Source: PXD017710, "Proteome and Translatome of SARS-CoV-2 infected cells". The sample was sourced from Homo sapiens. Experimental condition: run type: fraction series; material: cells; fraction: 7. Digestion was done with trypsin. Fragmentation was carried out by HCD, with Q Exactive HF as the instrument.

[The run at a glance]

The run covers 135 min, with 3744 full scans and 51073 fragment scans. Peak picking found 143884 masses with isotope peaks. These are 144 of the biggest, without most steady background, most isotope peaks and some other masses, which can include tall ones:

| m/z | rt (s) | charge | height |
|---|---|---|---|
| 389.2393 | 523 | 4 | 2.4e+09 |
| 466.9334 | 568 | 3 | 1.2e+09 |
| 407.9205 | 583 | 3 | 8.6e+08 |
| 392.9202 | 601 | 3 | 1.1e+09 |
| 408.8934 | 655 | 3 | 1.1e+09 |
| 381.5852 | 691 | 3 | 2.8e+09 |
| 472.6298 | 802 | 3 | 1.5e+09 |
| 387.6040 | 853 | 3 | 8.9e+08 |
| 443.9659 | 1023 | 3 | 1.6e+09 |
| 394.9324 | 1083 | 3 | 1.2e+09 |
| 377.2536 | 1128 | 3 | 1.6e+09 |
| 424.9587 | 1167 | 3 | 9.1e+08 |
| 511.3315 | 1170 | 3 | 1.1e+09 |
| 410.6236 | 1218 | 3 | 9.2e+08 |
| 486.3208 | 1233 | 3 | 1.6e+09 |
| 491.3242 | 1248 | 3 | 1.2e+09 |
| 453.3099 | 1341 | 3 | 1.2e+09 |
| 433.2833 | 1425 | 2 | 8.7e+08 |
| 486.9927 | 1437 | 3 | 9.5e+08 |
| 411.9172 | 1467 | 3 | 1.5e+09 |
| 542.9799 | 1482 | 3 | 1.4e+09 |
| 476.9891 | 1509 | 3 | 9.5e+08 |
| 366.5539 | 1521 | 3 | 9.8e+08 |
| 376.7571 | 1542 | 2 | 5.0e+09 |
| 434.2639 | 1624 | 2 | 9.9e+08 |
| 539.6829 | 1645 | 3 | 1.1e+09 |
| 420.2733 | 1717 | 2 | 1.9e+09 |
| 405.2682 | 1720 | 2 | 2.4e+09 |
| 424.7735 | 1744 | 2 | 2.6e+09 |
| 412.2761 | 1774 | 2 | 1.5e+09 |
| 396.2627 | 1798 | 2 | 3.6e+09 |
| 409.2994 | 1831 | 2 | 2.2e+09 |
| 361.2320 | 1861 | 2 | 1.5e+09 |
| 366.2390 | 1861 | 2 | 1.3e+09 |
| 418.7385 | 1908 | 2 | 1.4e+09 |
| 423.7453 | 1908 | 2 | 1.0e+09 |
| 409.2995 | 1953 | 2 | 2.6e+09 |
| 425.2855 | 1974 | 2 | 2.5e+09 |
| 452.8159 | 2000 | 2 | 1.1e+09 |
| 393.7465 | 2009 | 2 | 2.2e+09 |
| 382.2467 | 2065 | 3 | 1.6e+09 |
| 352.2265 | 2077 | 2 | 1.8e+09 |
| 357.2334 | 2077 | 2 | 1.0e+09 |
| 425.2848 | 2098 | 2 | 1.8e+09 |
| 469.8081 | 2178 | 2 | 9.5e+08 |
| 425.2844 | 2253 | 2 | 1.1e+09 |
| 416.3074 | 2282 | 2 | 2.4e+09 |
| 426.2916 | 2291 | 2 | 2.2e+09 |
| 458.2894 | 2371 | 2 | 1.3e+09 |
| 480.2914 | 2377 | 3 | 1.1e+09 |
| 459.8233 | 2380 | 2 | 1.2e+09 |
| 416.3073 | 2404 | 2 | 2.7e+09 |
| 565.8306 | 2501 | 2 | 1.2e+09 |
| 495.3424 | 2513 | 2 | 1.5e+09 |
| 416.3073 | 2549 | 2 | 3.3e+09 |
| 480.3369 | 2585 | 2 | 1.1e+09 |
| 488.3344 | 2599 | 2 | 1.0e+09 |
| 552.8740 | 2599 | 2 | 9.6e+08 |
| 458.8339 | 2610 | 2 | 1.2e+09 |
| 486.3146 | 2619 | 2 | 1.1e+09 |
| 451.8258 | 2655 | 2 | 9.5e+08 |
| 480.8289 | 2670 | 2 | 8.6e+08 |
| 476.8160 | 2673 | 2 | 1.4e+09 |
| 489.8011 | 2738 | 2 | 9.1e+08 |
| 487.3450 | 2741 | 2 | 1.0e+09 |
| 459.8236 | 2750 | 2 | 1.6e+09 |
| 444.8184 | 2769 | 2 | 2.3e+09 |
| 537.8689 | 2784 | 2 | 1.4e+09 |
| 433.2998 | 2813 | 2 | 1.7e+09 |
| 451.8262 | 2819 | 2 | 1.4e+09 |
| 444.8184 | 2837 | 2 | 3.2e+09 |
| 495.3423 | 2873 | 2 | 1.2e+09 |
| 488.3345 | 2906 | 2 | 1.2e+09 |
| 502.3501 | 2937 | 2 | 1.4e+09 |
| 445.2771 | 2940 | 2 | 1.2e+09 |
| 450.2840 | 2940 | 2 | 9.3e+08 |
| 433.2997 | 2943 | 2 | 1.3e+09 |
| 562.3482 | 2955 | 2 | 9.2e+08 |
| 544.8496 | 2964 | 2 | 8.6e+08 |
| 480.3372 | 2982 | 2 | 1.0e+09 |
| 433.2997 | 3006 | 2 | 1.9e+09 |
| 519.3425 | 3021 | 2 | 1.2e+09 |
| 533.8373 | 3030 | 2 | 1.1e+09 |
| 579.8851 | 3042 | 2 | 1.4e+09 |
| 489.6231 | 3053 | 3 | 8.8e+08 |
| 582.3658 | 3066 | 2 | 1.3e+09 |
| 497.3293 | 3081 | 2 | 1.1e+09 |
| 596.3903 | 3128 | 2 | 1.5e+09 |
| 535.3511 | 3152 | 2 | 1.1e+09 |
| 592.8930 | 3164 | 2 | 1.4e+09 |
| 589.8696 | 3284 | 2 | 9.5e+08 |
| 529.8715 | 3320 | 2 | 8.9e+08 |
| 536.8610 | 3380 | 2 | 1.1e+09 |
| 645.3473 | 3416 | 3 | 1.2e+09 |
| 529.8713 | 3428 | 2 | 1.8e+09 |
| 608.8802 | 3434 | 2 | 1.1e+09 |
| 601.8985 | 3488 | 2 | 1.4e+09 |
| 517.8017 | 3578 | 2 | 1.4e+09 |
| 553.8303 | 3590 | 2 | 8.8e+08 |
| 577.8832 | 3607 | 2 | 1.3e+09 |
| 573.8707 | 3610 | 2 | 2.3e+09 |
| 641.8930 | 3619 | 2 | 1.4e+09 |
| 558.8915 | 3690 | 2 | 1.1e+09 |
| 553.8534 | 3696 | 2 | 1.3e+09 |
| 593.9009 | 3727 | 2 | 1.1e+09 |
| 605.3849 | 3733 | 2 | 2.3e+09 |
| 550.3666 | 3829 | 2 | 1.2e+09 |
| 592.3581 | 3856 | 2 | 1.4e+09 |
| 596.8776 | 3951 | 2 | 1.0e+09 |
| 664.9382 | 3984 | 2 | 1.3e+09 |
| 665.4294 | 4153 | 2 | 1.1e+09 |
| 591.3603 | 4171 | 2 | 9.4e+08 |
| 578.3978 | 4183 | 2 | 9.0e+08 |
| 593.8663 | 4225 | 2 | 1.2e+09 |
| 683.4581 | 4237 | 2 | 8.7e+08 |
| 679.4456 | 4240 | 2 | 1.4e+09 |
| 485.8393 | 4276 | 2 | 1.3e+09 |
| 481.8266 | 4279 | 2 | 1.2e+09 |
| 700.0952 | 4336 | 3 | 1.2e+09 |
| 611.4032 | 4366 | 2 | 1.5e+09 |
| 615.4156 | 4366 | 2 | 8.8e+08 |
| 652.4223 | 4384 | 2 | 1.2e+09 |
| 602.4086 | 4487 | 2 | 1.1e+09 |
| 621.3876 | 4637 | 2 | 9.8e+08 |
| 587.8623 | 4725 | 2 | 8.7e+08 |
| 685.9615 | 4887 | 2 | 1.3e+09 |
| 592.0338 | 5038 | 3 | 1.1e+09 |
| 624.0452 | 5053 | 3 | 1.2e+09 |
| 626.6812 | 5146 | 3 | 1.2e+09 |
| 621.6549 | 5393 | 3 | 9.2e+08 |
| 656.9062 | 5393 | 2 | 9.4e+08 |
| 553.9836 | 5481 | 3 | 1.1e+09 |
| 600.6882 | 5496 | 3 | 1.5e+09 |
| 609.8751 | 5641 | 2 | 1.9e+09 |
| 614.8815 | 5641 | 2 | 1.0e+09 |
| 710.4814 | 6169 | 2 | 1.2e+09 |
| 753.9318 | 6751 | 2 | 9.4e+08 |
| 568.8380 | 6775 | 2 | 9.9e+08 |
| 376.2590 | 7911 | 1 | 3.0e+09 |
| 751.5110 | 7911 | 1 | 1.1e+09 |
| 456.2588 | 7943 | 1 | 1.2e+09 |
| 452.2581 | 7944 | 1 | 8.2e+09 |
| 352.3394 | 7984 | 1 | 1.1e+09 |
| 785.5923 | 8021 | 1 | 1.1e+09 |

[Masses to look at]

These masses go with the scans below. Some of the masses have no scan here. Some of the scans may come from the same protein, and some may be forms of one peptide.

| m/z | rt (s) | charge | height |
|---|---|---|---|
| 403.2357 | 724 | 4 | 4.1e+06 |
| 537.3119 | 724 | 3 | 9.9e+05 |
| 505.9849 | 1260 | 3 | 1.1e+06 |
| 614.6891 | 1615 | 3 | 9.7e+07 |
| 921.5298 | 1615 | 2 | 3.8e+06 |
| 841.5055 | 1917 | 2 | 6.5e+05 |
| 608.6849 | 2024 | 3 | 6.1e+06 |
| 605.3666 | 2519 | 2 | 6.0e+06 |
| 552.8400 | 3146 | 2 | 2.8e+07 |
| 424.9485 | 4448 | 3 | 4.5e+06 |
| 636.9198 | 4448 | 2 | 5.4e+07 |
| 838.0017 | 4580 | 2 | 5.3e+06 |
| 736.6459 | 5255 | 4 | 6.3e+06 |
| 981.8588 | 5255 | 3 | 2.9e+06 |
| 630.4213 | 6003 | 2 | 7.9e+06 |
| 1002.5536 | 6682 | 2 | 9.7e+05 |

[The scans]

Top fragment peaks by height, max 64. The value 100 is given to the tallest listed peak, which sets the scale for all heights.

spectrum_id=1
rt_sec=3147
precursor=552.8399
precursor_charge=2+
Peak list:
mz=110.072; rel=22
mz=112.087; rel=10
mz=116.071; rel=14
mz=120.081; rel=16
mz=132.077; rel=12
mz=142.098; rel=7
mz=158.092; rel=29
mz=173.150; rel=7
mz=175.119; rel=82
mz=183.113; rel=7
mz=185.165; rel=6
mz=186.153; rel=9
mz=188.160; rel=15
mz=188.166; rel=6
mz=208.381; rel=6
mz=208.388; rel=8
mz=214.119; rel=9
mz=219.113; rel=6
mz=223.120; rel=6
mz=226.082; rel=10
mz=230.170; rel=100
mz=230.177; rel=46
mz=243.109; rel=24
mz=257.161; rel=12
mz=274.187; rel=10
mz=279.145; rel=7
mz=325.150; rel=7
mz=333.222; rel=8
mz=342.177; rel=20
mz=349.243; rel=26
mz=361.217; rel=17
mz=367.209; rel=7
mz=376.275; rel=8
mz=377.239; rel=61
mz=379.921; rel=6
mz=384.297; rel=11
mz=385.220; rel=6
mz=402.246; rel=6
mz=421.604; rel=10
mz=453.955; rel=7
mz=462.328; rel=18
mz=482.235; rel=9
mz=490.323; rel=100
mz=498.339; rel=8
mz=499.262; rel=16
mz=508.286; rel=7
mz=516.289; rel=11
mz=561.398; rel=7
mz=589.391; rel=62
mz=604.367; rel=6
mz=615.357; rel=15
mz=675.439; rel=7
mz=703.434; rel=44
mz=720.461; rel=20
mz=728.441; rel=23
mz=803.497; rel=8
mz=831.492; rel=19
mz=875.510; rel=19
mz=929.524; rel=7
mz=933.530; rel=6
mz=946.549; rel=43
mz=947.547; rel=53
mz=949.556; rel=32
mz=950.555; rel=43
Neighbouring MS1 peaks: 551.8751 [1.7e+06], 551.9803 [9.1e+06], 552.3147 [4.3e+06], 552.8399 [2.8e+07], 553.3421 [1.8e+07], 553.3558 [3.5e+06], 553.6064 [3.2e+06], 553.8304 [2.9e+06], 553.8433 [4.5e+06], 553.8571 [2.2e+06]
Potential peptides:
* [TMT6plex]-FIVNQVR (confidence 99%)
Source protein: Rho GTPase-activating protein 18 (ARHGAP18, Q8N392)
Peak identities: 230.170 (intact tag), 490.323 (b2), 175.119 (y1), 589.391 (b3), 377.239 (b1), 703.434 (b4), 158.092 (y1-17), 349.243 (a1), 243.109 (internal NQ), 728.441 (y6), 342.177 (internal VNQ), 831.492 (b5), 462.328 (a2), 499.262 (y4-17), 120.081 (imm. F), 615.357 (y5), 257.161 (y2-17), 516.289 (y4), 274.187 (y2), 112.087 (imm. R-17), 214.119 (internal VN), 803.497 (a5), 675.439 (a4), 561.398 (a3), 385.220 (y3-17), 402.246 (y3)

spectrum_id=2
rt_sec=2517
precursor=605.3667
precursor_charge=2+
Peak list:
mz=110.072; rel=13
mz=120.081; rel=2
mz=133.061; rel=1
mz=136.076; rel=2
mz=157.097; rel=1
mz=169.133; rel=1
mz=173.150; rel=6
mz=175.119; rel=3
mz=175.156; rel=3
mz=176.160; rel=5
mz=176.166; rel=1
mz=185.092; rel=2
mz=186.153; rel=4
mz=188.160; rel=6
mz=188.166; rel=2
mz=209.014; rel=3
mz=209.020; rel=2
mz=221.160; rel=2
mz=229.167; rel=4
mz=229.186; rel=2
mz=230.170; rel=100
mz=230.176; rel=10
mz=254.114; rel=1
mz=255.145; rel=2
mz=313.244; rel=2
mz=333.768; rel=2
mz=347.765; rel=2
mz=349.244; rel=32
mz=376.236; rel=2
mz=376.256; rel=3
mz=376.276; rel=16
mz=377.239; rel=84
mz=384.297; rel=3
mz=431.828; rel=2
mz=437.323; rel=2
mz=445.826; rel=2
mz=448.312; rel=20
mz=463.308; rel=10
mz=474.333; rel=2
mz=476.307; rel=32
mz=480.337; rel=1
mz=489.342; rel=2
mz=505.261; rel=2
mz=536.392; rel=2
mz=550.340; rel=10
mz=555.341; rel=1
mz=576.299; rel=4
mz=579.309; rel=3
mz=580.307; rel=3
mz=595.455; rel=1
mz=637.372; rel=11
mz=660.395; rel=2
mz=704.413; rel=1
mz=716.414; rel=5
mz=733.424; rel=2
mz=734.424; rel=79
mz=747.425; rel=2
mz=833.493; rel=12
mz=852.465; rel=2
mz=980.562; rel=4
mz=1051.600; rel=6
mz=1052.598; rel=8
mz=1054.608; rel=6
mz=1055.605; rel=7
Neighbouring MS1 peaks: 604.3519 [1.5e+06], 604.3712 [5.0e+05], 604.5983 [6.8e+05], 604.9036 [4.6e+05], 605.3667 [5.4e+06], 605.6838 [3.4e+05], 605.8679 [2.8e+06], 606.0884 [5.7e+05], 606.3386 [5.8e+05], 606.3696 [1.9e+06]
Potential peptides:
* [TMT6plex]-FVVDSGK[TMT6plex] (confidence 30%)
* [TMT6plex]-FVVDGSK[TMT6plex] (confidence 5%)
These differ by one swap of neighbours.
Source protein: Probable ATP-dependent RNA helicase DHX34 (DHX34, Q14147), if the peptide is right
Peak identities under the best match: 230.170 (intact tag), 377.239 (b1), 734.424 (y5), 349.244 (a1), 476.307 (b2), 448.312 (a2), 376.276 (y1), 833.493 (y6), 716.414 (y5-18), 120.081 (imm. F)

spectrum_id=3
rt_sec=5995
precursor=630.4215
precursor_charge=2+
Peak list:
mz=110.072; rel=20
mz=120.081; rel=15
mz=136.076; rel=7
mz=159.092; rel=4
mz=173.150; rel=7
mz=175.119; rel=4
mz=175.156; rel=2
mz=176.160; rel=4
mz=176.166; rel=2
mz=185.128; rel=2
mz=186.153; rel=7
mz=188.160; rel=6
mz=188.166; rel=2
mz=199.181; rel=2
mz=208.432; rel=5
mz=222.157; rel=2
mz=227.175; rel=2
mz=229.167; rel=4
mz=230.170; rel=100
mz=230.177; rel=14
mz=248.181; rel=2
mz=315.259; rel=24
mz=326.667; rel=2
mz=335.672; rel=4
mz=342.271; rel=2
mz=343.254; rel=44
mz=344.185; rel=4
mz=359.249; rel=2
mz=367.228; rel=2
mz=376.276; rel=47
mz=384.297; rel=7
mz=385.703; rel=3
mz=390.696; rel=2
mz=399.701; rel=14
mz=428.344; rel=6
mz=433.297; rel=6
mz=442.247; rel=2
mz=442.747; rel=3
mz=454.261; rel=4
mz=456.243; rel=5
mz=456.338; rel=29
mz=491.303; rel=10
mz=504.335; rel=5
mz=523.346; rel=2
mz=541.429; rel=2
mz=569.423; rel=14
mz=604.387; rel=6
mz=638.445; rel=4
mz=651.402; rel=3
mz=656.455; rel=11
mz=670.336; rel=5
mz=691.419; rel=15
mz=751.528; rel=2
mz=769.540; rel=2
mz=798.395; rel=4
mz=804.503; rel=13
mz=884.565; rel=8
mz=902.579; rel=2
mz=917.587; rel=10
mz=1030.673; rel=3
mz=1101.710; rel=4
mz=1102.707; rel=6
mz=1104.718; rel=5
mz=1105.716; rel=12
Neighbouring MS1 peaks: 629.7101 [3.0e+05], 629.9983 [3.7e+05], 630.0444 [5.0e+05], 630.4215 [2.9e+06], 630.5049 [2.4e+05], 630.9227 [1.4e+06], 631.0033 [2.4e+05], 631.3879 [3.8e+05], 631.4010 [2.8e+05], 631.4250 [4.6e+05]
Potential peptides:
* [TMT6plex]-LILSLDK[TMT6plex] (confidence 85%)
* [TMT6plex]-ILLSLDK[TMT6plex] (confidence 5%)
* [TMT6plex]-LLISLDK[TMT6plex] (confidence 5%)
The I/L forms fit the peaks equally well.
Source protein: Ribonuclease P protein subunit p40 (RPP40, O75818) (or a close relative)
Peak identities under the best match: 230.170 (intact tag), 376.276 (y1), 343.254 (b1), 456.338 (b2), 315.259 (a1), 691.419 (y4), 569.423 (b3), 804.503 (y5), 656.455 (b4), 491.303 (y2), 917.587 (y6), 884.565 (b6), 428.344 (a2), 604.387 (y3), 638.445 (b4-18), 751.528 (b5-18), 769.540 (b5), 227.175 (internal IL), 541.429 (a3), 199.181 (internal IL-28), 359.249 (y1-17)
Further peaks fit a co-eluting peptide: [TMT6plex]-SHTDQLVLIFAGK[TMT6plex]/3 at m/z 629.71, with 433.297 (y2), 454.261 (b2), 504.335 (y3), 651.402 (y4), 670.336 (b4), 798.395 (b5)

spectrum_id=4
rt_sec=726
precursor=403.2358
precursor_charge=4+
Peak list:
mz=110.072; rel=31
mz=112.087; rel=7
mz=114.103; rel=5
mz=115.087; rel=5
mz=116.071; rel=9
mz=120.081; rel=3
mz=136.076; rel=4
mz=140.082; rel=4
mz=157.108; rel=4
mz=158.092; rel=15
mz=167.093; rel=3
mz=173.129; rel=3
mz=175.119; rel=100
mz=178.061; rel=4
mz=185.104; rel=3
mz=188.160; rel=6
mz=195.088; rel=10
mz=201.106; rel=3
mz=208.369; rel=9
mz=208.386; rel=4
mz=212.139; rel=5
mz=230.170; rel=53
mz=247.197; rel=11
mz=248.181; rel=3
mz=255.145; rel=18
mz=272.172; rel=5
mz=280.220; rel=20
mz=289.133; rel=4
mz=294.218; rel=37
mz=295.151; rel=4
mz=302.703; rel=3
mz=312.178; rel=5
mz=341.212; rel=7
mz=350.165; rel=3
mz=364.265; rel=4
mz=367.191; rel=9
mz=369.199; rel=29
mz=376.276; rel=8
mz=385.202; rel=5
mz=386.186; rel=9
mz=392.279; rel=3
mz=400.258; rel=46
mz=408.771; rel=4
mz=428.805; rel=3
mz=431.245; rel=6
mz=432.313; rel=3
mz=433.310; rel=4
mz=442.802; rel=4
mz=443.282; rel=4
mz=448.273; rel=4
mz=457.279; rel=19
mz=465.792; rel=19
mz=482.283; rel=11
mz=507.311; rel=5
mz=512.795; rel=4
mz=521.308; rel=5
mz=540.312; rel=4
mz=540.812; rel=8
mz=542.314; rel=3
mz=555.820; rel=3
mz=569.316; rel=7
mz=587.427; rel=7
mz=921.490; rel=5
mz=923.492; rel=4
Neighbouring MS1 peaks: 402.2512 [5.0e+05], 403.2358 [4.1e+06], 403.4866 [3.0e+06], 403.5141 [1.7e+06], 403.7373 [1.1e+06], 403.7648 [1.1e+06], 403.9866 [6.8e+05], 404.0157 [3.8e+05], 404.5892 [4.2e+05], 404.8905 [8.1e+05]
Potential peptides:
* [TMT6plex]-K[TMT6plex]PDNQSLGHR (confidence 99%)
Source protein: Polyhomeotic-like protein 3 (PHC3, Q8NDX5)
Peak identities: 175.119 (y1), 230.170 (intact tag), 400.258 (b3^2), 294.218 (b1^2), 110.072 (imm. H), 369.199 (y3), 457.279 (b4^2), 158.092 (y1-17), 482.283 (y4), 195.088 (internal GH), 112.087 (imm. R-17), 569.316 (y5), 587.427 (b1), 521.308 (b5^2), 312.178 (y2), 512.795 (b5-17^2), 157.108 (y1-18), 448.273 (b4-18^2), 295.151 (y2-17), 555.820 (b6-18^2), 185.104 (y3^2), 167.093 (internal GH-28)

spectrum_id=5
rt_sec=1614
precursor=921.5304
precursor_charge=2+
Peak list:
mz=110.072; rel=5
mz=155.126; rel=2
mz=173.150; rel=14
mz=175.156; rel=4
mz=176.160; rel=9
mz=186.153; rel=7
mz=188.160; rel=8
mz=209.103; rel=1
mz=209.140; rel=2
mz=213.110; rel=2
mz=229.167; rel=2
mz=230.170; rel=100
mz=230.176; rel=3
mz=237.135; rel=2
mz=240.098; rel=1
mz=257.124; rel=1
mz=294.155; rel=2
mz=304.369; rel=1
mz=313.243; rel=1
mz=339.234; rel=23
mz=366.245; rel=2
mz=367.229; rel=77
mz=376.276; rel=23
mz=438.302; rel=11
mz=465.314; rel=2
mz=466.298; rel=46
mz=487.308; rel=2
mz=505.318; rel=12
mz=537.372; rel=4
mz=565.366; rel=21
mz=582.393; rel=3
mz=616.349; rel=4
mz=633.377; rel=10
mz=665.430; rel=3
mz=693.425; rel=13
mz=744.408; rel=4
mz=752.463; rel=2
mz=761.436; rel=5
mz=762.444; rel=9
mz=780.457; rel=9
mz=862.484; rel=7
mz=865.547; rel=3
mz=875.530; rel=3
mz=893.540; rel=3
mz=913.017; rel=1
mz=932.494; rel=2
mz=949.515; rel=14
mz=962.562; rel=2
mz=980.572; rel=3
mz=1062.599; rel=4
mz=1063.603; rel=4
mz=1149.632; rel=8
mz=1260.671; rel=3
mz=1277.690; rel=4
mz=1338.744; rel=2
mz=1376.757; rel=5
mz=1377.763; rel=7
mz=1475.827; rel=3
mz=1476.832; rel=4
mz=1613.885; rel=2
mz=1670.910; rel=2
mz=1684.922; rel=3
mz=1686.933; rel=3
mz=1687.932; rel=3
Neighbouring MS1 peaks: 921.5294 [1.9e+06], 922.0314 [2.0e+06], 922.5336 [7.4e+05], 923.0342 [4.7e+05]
Potential peptides:
* [TMT6plex]-HVVQSISTQQEK[TMT6plex] (confidence 99%)
Source protein: ATP synthase peripheral stalk subunit b, mitochondrial (ATP5PB, P24539)
Peak identities: 230.170 (intact tag), 367.229 (b1), 466.298 (b2), 339.234 (a1), 376.276 (y1), 565.366 (b3), 949.515 (y6), 693.425 (b4), 505.318 (y2), 438.302 (a2), 633.377 (y3), 762.444 (b5-18), 780.457 (b5), 1149.632 (y8), 1377.763 (y10 M+1), 862.484 (y5), 761.436 (y4), 110.072 (imm. H), 1376.757 (y10), 1063.603 (b8-18), 1277.690 (y9), 1476.832 (y11 M+1), 537.372 (a3), 744.408 (y4-17), 616.349 (y3-17), 1062.599 (y7), 893.540 (b6), 875.530 (b6-18), 865.547 (a6), 980.572 (b7), 1475.827 (y11), 1260.671 (y9-17), 665.430 (a4), 962.562 (b7-18), 752.463 (a5), 487.308 (y2-18), 932.494 (y6-17), 913.017 (parent-17^2), 257.124 (internal QQ)

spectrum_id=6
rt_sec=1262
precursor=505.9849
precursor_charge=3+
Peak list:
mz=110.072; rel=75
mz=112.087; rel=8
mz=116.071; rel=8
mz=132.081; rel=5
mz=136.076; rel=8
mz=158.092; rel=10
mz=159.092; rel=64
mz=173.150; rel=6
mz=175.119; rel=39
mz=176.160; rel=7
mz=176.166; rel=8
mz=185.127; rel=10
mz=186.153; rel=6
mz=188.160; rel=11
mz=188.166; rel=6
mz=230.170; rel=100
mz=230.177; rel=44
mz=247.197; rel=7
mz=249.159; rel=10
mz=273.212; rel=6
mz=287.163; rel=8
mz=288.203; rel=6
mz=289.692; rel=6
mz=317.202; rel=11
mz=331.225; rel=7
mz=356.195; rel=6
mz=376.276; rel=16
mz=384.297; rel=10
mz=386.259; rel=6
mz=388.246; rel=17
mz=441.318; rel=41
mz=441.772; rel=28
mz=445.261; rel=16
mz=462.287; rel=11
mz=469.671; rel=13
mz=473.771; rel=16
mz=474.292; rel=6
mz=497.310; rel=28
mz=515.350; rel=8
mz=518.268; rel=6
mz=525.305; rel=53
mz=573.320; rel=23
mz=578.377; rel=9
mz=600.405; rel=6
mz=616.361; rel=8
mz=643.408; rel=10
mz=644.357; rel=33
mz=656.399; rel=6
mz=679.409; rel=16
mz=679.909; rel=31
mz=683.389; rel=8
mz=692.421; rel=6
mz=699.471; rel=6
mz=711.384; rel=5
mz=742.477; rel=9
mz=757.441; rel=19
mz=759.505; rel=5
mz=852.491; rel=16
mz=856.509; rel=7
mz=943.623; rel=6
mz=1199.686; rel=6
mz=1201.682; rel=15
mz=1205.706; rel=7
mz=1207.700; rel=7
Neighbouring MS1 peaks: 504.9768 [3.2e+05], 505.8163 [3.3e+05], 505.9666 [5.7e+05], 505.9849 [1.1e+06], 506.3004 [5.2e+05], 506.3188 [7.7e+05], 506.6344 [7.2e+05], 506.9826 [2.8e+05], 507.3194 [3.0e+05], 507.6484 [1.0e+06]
Potential peptides:
* [TMT6plex]-SQQALVQK[TMT6plex]R (confidence 99%)
Source protein: ATP synthase peripheral stalk subunit b, mitochondrial (ATP5PB, P24539)
Peak identities: 230.170 (intact tag), 175.119 (y1), 644.357 (b4), 573.320 (b3), 757.441 (b5), 445.261 (b2), 317.202 (b1), 643.408 (y3-17), 158.092 (y1-17), 742.477 (y4-17), 616.361 (a4), 515.350 (y2-17), 112.087 (imm. R-17), 856.509 (b6), 943.623 (y6), 759.505 (y4)

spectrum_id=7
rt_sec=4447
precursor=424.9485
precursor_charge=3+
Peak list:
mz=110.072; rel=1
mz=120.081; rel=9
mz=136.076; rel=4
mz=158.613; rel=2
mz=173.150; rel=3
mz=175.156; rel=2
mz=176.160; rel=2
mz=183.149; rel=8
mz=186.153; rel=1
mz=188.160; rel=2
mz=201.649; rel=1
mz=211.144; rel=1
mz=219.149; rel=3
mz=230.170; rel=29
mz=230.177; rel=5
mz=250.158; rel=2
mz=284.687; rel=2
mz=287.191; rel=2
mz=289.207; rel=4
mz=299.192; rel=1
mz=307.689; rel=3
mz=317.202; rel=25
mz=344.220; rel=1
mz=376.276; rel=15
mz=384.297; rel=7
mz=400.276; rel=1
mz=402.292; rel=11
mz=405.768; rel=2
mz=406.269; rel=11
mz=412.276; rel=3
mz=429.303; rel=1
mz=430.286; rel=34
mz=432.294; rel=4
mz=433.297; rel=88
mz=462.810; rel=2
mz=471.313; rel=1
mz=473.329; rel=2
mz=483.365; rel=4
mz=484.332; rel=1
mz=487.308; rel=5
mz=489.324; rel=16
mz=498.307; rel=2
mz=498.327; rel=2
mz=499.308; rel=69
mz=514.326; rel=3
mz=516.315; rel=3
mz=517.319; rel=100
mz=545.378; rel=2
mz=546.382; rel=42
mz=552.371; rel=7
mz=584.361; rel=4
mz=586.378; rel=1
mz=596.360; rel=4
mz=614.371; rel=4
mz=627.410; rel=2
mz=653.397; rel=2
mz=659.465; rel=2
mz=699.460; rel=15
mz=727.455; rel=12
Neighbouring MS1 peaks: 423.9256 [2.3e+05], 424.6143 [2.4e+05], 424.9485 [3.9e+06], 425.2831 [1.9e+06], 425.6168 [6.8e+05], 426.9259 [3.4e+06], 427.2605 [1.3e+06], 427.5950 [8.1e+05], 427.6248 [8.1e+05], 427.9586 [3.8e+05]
Potential peptides:
* [TMT6plex]-SLSPIIGK[TMT6plex] (confidence 99%)
Source protein: Band 4.1-like protein 1 (EPB41L1, Q9H4G0)
Peak identities: 517.319 (b3), 433.297 (y2), 499.308 (b3-18), 546.382 (y3), 430.286 (b2), 230.170 (intact tag), 317.202 (b1), 489.324 (a3), 376.276 (y1), 699.460 (a5), 727.455 (b5), 402.292 (a2), 183.149 (internal PI-28), 289.207 (a1), 614.371 (b4), 596.360 (b4-18), 412.276 (b2-18), 659.465 (y4), 586.378 (a4), 211.144 (internal PI)

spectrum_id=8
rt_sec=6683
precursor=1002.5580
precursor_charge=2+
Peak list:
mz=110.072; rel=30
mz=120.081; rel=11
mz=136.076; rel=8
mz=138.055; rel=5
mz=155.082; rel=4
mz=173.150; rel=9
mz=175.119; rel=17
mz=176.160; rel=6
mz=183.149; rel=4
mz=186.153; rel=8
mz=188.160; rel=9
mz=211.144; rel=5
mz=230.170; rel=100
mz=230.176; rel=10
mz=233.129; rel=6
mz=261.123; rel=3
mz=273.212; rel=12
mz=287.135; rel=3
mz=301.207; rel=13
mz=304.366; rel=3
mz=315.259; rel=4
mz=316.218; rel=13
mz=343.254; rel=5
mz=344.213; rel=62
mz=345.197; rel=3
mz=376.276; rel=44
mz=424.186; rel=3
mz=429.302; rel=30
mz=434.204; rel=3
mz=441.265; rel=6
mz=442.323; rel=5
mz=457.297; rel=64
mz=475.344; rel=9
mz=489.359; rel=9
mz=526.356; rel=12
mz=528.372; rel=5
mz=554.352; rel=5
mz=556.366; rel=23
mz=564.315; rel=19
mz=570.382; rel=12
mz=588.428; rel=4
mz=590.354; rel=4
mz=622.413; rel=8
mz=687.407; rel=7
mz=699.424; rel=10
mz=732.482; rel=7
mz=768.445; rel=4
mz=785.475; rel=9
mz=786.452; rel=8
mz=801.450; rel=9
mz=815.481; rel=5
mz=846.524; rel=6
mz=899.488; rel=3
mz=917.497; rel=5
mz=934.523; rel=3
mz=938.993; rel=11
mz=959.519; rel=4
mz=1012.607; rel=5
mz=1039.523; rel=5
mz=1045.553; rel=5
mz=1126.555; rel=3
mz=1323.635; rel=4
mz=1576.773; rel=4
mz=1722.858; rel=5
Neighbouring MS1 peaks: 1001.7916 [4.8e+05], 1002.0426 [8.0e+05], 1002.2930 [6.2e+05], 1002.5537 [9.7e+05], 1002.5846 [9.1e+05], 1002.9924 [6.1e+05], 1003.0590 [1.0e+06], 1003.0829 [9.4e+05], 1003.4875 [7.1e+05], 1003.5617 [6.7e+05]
Potential peptides:
* [TMT6plex]-NLVMNTGPYYFVK[TMT6plex] (confidence 99%)
Source protein: Ribonuclease P protein subunit p40 (RPP40, O75818)
Peak identities: 230.170 (intact tag), 457.297 (b2), 344.213 (b1), 376.276 (y1), 429.302 (a2), 556.366 (b3), 316.218 (a1), 120.081 (imm. F), 801.450 (b5), 475.344 (y2), 785.475 (y4), 622.413 (y3), 136.076 (imm. Y), 687.407 (b4), 233.129 (internal PY-28), 528.372 (a3), 959.519 (b7), 768.445 (y4-17), 155.082 (internal GP), 261.123 (internal PY), 424.186 (internal PYY)
Further peaks fit a co-eluting peptide: [TMT6plex]-NLIESMQINGSVLK[TMT6plex]/2 at m/z 1002.59, with 489.359 (y2), 570.382 (b3), 588.428 (y3), 699.424 (b4), 732.482 (y5), 786.452 (b5), 846.524 (y6), 917.497 (b6), 1045.553 (b7)

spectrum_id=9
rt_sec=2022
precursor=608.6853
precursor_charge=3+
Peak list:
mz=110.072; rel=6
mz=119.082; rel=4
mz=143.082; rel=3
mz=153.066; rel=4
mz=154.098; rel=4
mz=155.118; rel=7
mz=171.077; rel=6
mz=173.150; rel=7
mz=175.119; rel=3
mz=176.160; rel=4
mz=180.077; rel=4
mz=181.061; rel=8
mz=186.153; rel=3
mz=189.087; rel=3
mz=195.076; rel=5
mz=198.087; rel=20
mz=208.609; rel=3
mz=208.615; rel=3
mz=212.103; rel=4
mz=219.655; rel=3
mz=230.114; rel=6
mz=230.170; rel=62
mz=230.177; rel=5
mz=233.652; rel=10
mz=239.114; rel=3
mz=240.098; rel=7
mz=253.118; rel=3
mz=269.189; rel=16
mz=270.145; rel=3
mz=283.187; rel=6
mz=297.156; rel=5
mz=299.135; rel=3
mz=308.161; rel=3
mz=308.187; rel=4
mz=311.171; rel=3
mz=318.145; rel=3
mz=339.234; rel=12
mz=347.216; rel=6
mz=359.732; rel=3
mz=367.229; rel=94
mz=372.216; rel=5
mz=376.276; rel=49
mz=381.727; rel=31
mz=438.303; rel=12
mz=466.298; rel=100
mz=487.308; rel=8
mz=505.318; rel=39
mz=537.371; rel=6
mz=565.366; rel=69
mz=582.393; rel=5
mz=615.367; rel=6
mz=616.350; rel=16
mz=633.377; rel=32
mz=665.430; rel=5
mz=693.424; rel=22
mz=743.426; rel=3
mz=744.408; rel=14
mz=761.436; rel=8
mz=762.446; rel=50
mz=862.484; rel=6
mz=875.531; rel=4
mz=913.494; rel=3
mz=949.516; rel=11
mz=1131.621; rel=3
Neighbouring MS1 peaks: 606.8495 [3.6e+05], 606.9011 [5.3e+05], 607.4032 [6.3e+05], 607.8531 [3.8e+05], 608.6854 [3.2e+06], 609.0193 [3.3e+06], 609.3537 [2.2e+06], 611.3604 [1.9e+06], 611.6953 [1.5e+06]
Relative to scan 5, the neutral mass is about 18.01 Da lighter. Recurring here: scan 5's b3, b4, y1, y2, y3, y4, y5 and y6. Shifted by that mass: scan 5's b5 to 762.446, b6 to 875.531, y8 to 1131.621.
Potential peptides:
* [TMT6plex]-HVVQS[Dehydrated]ISTQQEK[TMT6plex] (confidence 90%)
Source protein: ATP synthase peripheral stalk subunit b, mitochondrial (ATP5PB, P24539)
Peak identities: 466.298 (b2), 367.229 (b1), 565.366 (b3), 230.170 (intact tag), 762.446 (b5), 376.276 (y1), 505.318 (y2), 633.377 (y3), 381.727 (b5^2), 693.424 (b4), 198.087 (internal QS[Dehydrated]), 616.350 (y3-17), 744.408 (y4-17), 339.234 (a1), 438.303 (a2), 949.516 (y6), 233.652 (b2^2), 761.436 (y4), 487.308 (y2-18), 347.216 (b4^2), 537.371 (a3), 615.367 (y3-18), 110.072 (imm. H), 283.187 (b3^2), 862.484 (y5), 171.077 (internal ST-18), 230.114 (internal TQ), 297.156 (internal VQS[Dehydrated]), 665.430 (a4), 372.216 (y4-18^2), 875.531 (b6), 308.187 (y3-18^2), 180.077 (internal QS[Dehydrated]-18), 212.103 (internal TQ-18), 189.087 (internal ST), 270.145 (internal S[Dehydrated]IS), 743.426 (y4-18), 311.171 (internal QS[Dehydrated]I), 1131.621 (y8)

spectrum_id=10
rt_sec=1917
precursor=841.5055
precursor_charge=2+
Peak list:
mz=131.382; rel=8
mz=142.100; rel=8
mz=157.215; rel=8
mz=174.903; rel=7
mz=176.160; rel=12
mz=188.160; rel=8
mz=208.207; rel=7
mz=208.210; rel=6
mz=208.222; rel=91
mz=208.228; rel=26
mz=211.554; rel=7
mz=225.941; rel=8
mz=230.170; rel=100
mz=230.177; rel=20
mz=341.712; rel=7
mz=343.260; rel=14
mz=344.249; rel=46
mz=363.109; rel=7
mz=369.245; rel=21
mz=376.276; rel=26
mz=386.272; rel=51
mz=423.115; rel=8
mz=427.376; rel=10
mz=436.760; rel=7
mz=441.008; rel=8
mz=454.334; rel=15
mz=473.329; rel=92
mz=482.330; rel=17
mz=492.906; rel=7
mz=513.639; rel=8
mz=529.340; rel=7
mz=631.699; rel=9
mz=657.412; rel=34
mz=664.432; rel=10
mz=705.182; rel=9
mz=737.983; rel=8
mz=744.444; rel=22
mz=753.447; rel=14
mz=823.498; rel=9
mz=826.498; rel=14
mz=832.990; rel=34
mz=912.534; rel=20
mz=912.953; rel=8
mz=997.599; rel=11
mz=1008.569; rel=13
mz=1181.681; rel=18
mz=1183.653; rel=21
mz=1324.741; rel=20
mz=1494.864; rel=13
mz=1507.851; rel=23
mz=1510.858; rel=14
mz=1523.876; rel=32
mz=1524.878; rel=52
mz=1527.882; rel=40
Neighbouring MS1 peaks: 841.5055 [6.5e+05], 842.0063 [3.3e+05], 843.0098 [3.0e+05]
Potential peptides:
* [TMT6plex]-RLPSSPASPSPK[TMT6plex] (confidence 99%)
Source protein: Band 4.1-like protein 1 (EPB41L1, Q9H4G0)
Peak identities: 230.170 (intact tag), 473.329 (y2), 386.272 (b1), 657.412 (y4), 832.990 (parent-17^2), 376.276 (y1), 744.444 (y5), 1183.653 (y10), 912.534 (y7), 482.330 (b2-17), 753.447 (b5-17), 1008.569 (b8-17)

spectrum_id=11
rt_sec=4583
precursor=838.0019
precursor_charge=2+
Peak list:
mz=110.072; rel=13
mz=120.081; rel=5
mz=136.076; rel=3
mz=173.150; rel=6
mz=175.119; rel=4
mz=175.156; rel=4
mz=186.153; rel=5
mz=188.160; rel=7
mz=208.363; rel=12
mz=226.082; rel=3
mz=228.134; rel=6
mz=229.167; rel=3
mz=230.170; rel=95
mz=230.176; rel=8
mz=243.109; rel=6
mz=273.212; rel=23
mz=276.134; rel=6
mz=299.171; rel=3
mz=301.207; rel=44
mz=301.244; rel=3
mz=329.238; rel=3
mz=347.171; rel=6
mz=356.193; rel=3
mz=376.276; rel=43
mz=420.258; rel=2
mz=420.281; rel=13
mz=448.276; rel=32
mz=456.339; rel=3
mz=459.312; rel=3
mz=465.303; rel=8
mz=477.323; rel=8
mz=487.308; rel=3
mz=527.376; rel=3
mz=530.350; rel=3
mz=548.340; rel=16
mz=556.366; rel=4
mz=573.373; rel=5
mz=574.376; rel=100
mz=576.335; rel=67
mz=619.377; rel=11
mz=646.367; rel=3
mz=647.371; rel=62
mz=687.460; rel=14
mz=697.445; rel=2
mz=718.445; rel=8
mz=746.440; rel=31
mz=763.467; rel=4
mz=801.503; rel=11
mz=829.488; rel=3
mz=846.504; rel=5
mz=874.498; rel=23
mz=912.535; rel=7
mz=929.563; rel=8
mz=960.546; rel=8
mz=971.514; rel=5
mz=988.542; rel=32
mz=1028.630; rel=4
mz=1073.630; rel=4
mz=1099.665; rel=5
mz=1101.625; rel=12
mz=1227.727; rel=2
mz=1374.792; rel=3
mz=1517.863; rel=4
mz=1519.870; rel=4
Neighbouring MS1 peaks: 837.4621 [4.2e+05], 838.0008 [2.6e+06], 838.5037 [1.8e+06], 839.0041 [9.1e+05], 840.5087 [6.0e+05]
Potential peptides:
* [TMT6plex]-AFQAVQNLPTK[TMT6plex] (confidence 99%)
Source protein: Rho GTPase-activating protein 18 (ARHGAP18, Q8N392)
Peak identities: 574.376 (y3), 230.170 (intact tag), 576.335 (b3), 647.371 (b4), 301.207 (b1), 376.276 (y1), 988.542 (b7), 448.276 (b2), 746.440 (b5), 273.212 (a1), 874.498 (b6), 548.340 (a3), 687.460 (y4), 420.281 (a2), 1101.625 (b8), 619.377 (a4), 801.503 (y5), 477.323 (y2), 929.563 (y6), 960.546 (a7), 718.445 (a5), 912.535 (y6-17), 276.134 (internal FQ), 347.171 (internal FQA), 228.134 (internal VQ), 243.109 (internal QN), 120.081 (imm. F), 971.514 (b7-17), 1099.665 (y8), 846.504 (a6), 1028.630 (y7), 556.366 (y3-18), 1073.630 (a8), 829.488 (parent-17^2), 356.193 (internal QNL), 299.171 (internal QAV), 459.312 (y2-18), 1374.792 (y10), 1227.727 (y9)

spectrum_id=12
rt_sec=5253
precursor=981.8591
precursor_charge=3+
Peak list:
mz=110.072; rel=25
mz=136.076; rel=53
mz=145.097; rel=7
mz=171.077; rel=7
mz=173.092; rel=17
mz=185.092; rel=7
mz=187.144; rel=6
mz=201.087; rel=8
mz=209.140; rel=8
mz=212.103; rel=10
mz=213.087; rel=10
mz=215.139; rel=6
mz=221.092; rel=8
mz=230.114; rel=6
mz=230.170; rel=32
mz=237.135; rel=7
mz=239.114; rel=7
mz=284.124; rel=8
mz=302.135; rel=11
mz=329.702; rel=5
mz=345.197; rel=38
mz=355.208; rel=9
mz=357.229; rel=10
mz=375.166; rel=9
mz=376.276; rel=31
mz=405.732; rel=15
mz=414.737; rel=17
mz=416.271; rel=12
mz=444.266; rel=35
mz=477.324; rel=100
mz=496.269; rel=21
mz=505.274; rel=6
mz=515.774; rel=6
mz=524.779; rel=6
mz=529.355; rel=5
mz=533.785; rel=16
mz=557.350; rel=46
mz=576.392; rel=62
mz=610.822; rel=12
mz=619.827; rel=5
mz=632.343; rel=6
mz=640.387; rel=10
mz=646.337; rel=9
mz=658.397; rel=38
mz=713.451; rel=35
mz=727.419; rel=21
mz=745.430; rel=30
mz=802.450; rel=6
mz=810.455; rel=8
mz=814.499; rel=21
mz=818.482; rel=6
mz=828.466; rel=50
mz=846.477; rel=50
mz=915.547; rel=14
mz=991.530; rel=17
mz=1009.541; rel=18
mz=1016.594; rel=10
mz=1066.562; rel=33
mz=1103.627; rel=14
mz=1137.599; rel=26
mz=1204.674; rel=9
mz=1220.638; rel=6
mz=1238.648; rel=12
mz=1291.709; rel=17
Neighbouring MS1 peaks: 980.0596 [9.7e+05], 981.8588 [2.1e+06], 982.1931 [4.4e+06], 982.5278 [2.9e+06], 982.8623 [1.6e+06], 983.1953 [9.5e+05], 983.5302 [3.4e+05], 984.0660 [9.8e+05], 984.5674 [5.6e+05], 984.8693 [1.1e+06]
Potential peptides:
* [TMT6plex]-DVLTSTYGATAETLSTSTTTHVTK[TMT6plex] (confidence 99%)
Source protein: Band 4.1-like protein 1 (EPB41L1, Q9H4G0)
Peak identities: 477.324 (y2), 576.392 (y3), 136.076 (imm. Y), 828.466 (b6-18), 846.477 (b6), 557.350 (b3), 658.397 (b4), 345.197 (b1), 713.451 (y4), 444.266 (b2), 1066.562 (b8), 230.170 (intact tag), 376.276 (y1), 745.430 (b5), 1137.599 (b9), 110.072 (imm. H), 814.499 (y5), 727.419 (b5-18), 1009.541 (b7), 991.530 (b7-18), 173.092 (internal AT), 1291.709 (y10), 915.547 (y6), 1103.627 (y8), 1238.648 (b10), 416.271 (a2), 302.135 (internal TAE), 1016.594 (y7), 640.387 (b4-18), 357.229 (y4^2), 212.103 (internal GAT-18), 1204.674 (y9), 284.124 (internal TAE-18), 201.087 (internal AE), 209.140 (internal HV-28), 221.092 (internal YG), 237.135 (internal HV), 145.097 (internal AT-28), 239.114 (internal TH), 187.144 (internal LT-28), 230.114 (internal GAT), 1220.638 (b10-18), 818.482 (a6), 215.139 (internal LT), 529.355 (a3)

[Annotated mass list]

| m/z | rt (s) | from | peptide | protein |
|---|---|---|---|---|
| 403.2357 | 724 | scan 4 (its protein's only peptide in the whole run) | [TMT6plex]-K[TMT6plex]PDNQSLGHR | PHC3 (rests on one peptide) |
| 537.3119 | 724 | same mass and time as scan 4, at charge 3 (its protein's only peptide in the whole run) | [TMT6plex]-K[TMT6plex]PDNQSLGHR | PHC3 (rests on one peptide) |
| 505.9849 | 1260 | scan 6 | [TMT6plex]-SQQALVQK[TMT6plex]R | ATP5PB |
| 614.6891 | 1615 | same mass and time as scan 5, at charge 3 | [TMT6plex]-HVVQSISTQQEK[TMT6plex] | ATP5PB |
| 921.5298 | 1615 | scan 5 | [TMT6plex]-HVVQSISTQQEK[TMT6plex] | ATP5PB |
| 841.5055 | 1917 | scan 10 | [TMT6plex]-RLPSSPASPSPK[TMT6plex] | EPB41L1 |
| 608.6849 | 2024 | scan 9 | [TMT6plex]-HVVQS[Dehydrated]ISTQQEK[TMT6plex] | ATP5PB |
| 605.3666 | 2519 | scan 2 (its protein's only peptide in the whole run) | [TMT6plex]-FVVDSGK[TMT6plex] (only a guess) | DHX34, if the peptide is right (rests on one peptide) |
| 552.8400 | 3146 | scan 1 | [TMT6plex]-FIVNQVR | ARHGAP18 |
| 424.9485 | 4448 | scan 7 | [TMT6plex]-SLSPIIGK[TMT6plex] | EPB41L1 |
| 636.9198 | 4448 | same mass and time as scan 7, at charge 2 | [TMT6plex]-SLSPIIGK[TMT6plex] | EPB41L1 |
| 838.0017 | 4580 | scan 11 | [TMT6plex]-AFQAVQNLPTK[TMT6plex] | ARHGAP18 |
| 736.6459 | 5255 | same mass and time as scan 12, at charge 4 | [TMT6plex]-DVLTSTYGATAETLSTSTTTHVTK[TMT6plex] | EPB41L1 |
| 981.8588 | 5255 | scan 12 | [TMT6plex]-DVLTSTYGATAETLSTSTTTHVTK[TMT6plex] | EPB41L1 |
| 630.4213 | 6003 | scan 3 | [TMT6plex]-LILSLDK[TMT6plex] | RPP40 (or a close relative) |
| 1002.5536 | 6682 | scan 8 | [TMT6plex]-NLVMNTGPYYFVK[TMT6plex] | RPP40 |

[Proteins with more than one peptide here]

- Scans 1 and 11: 2 peptides of Rho GTPase-activating protein 18 (ARHGAP18, Q8N392). These scans cover residues 422-432 and 528-534 of its 663 residues.
- Scans 3 and 8: 2 peptides of Ribonuclease P protein subunit p40 (RPP40, O75818). These scans cover residues 58-70 and 115-121 of its 363 residues. 1 of the peptides could also come from a close relative.
- Scans 5, 6 and 9: 2 peptides of ATP synthase peripheral stalk subunit b, mitochondrial (ATP5PB, P24539). These scans cover residues 155-163 and 222-233 of its 256 residues.
- Scans 7, 10 and 12: 3 peptides of Band 4.1-like protein 1 (EPB41L1, Q9H4G0). These scans cover residues 537-548 and 782-813 of its 881 residues.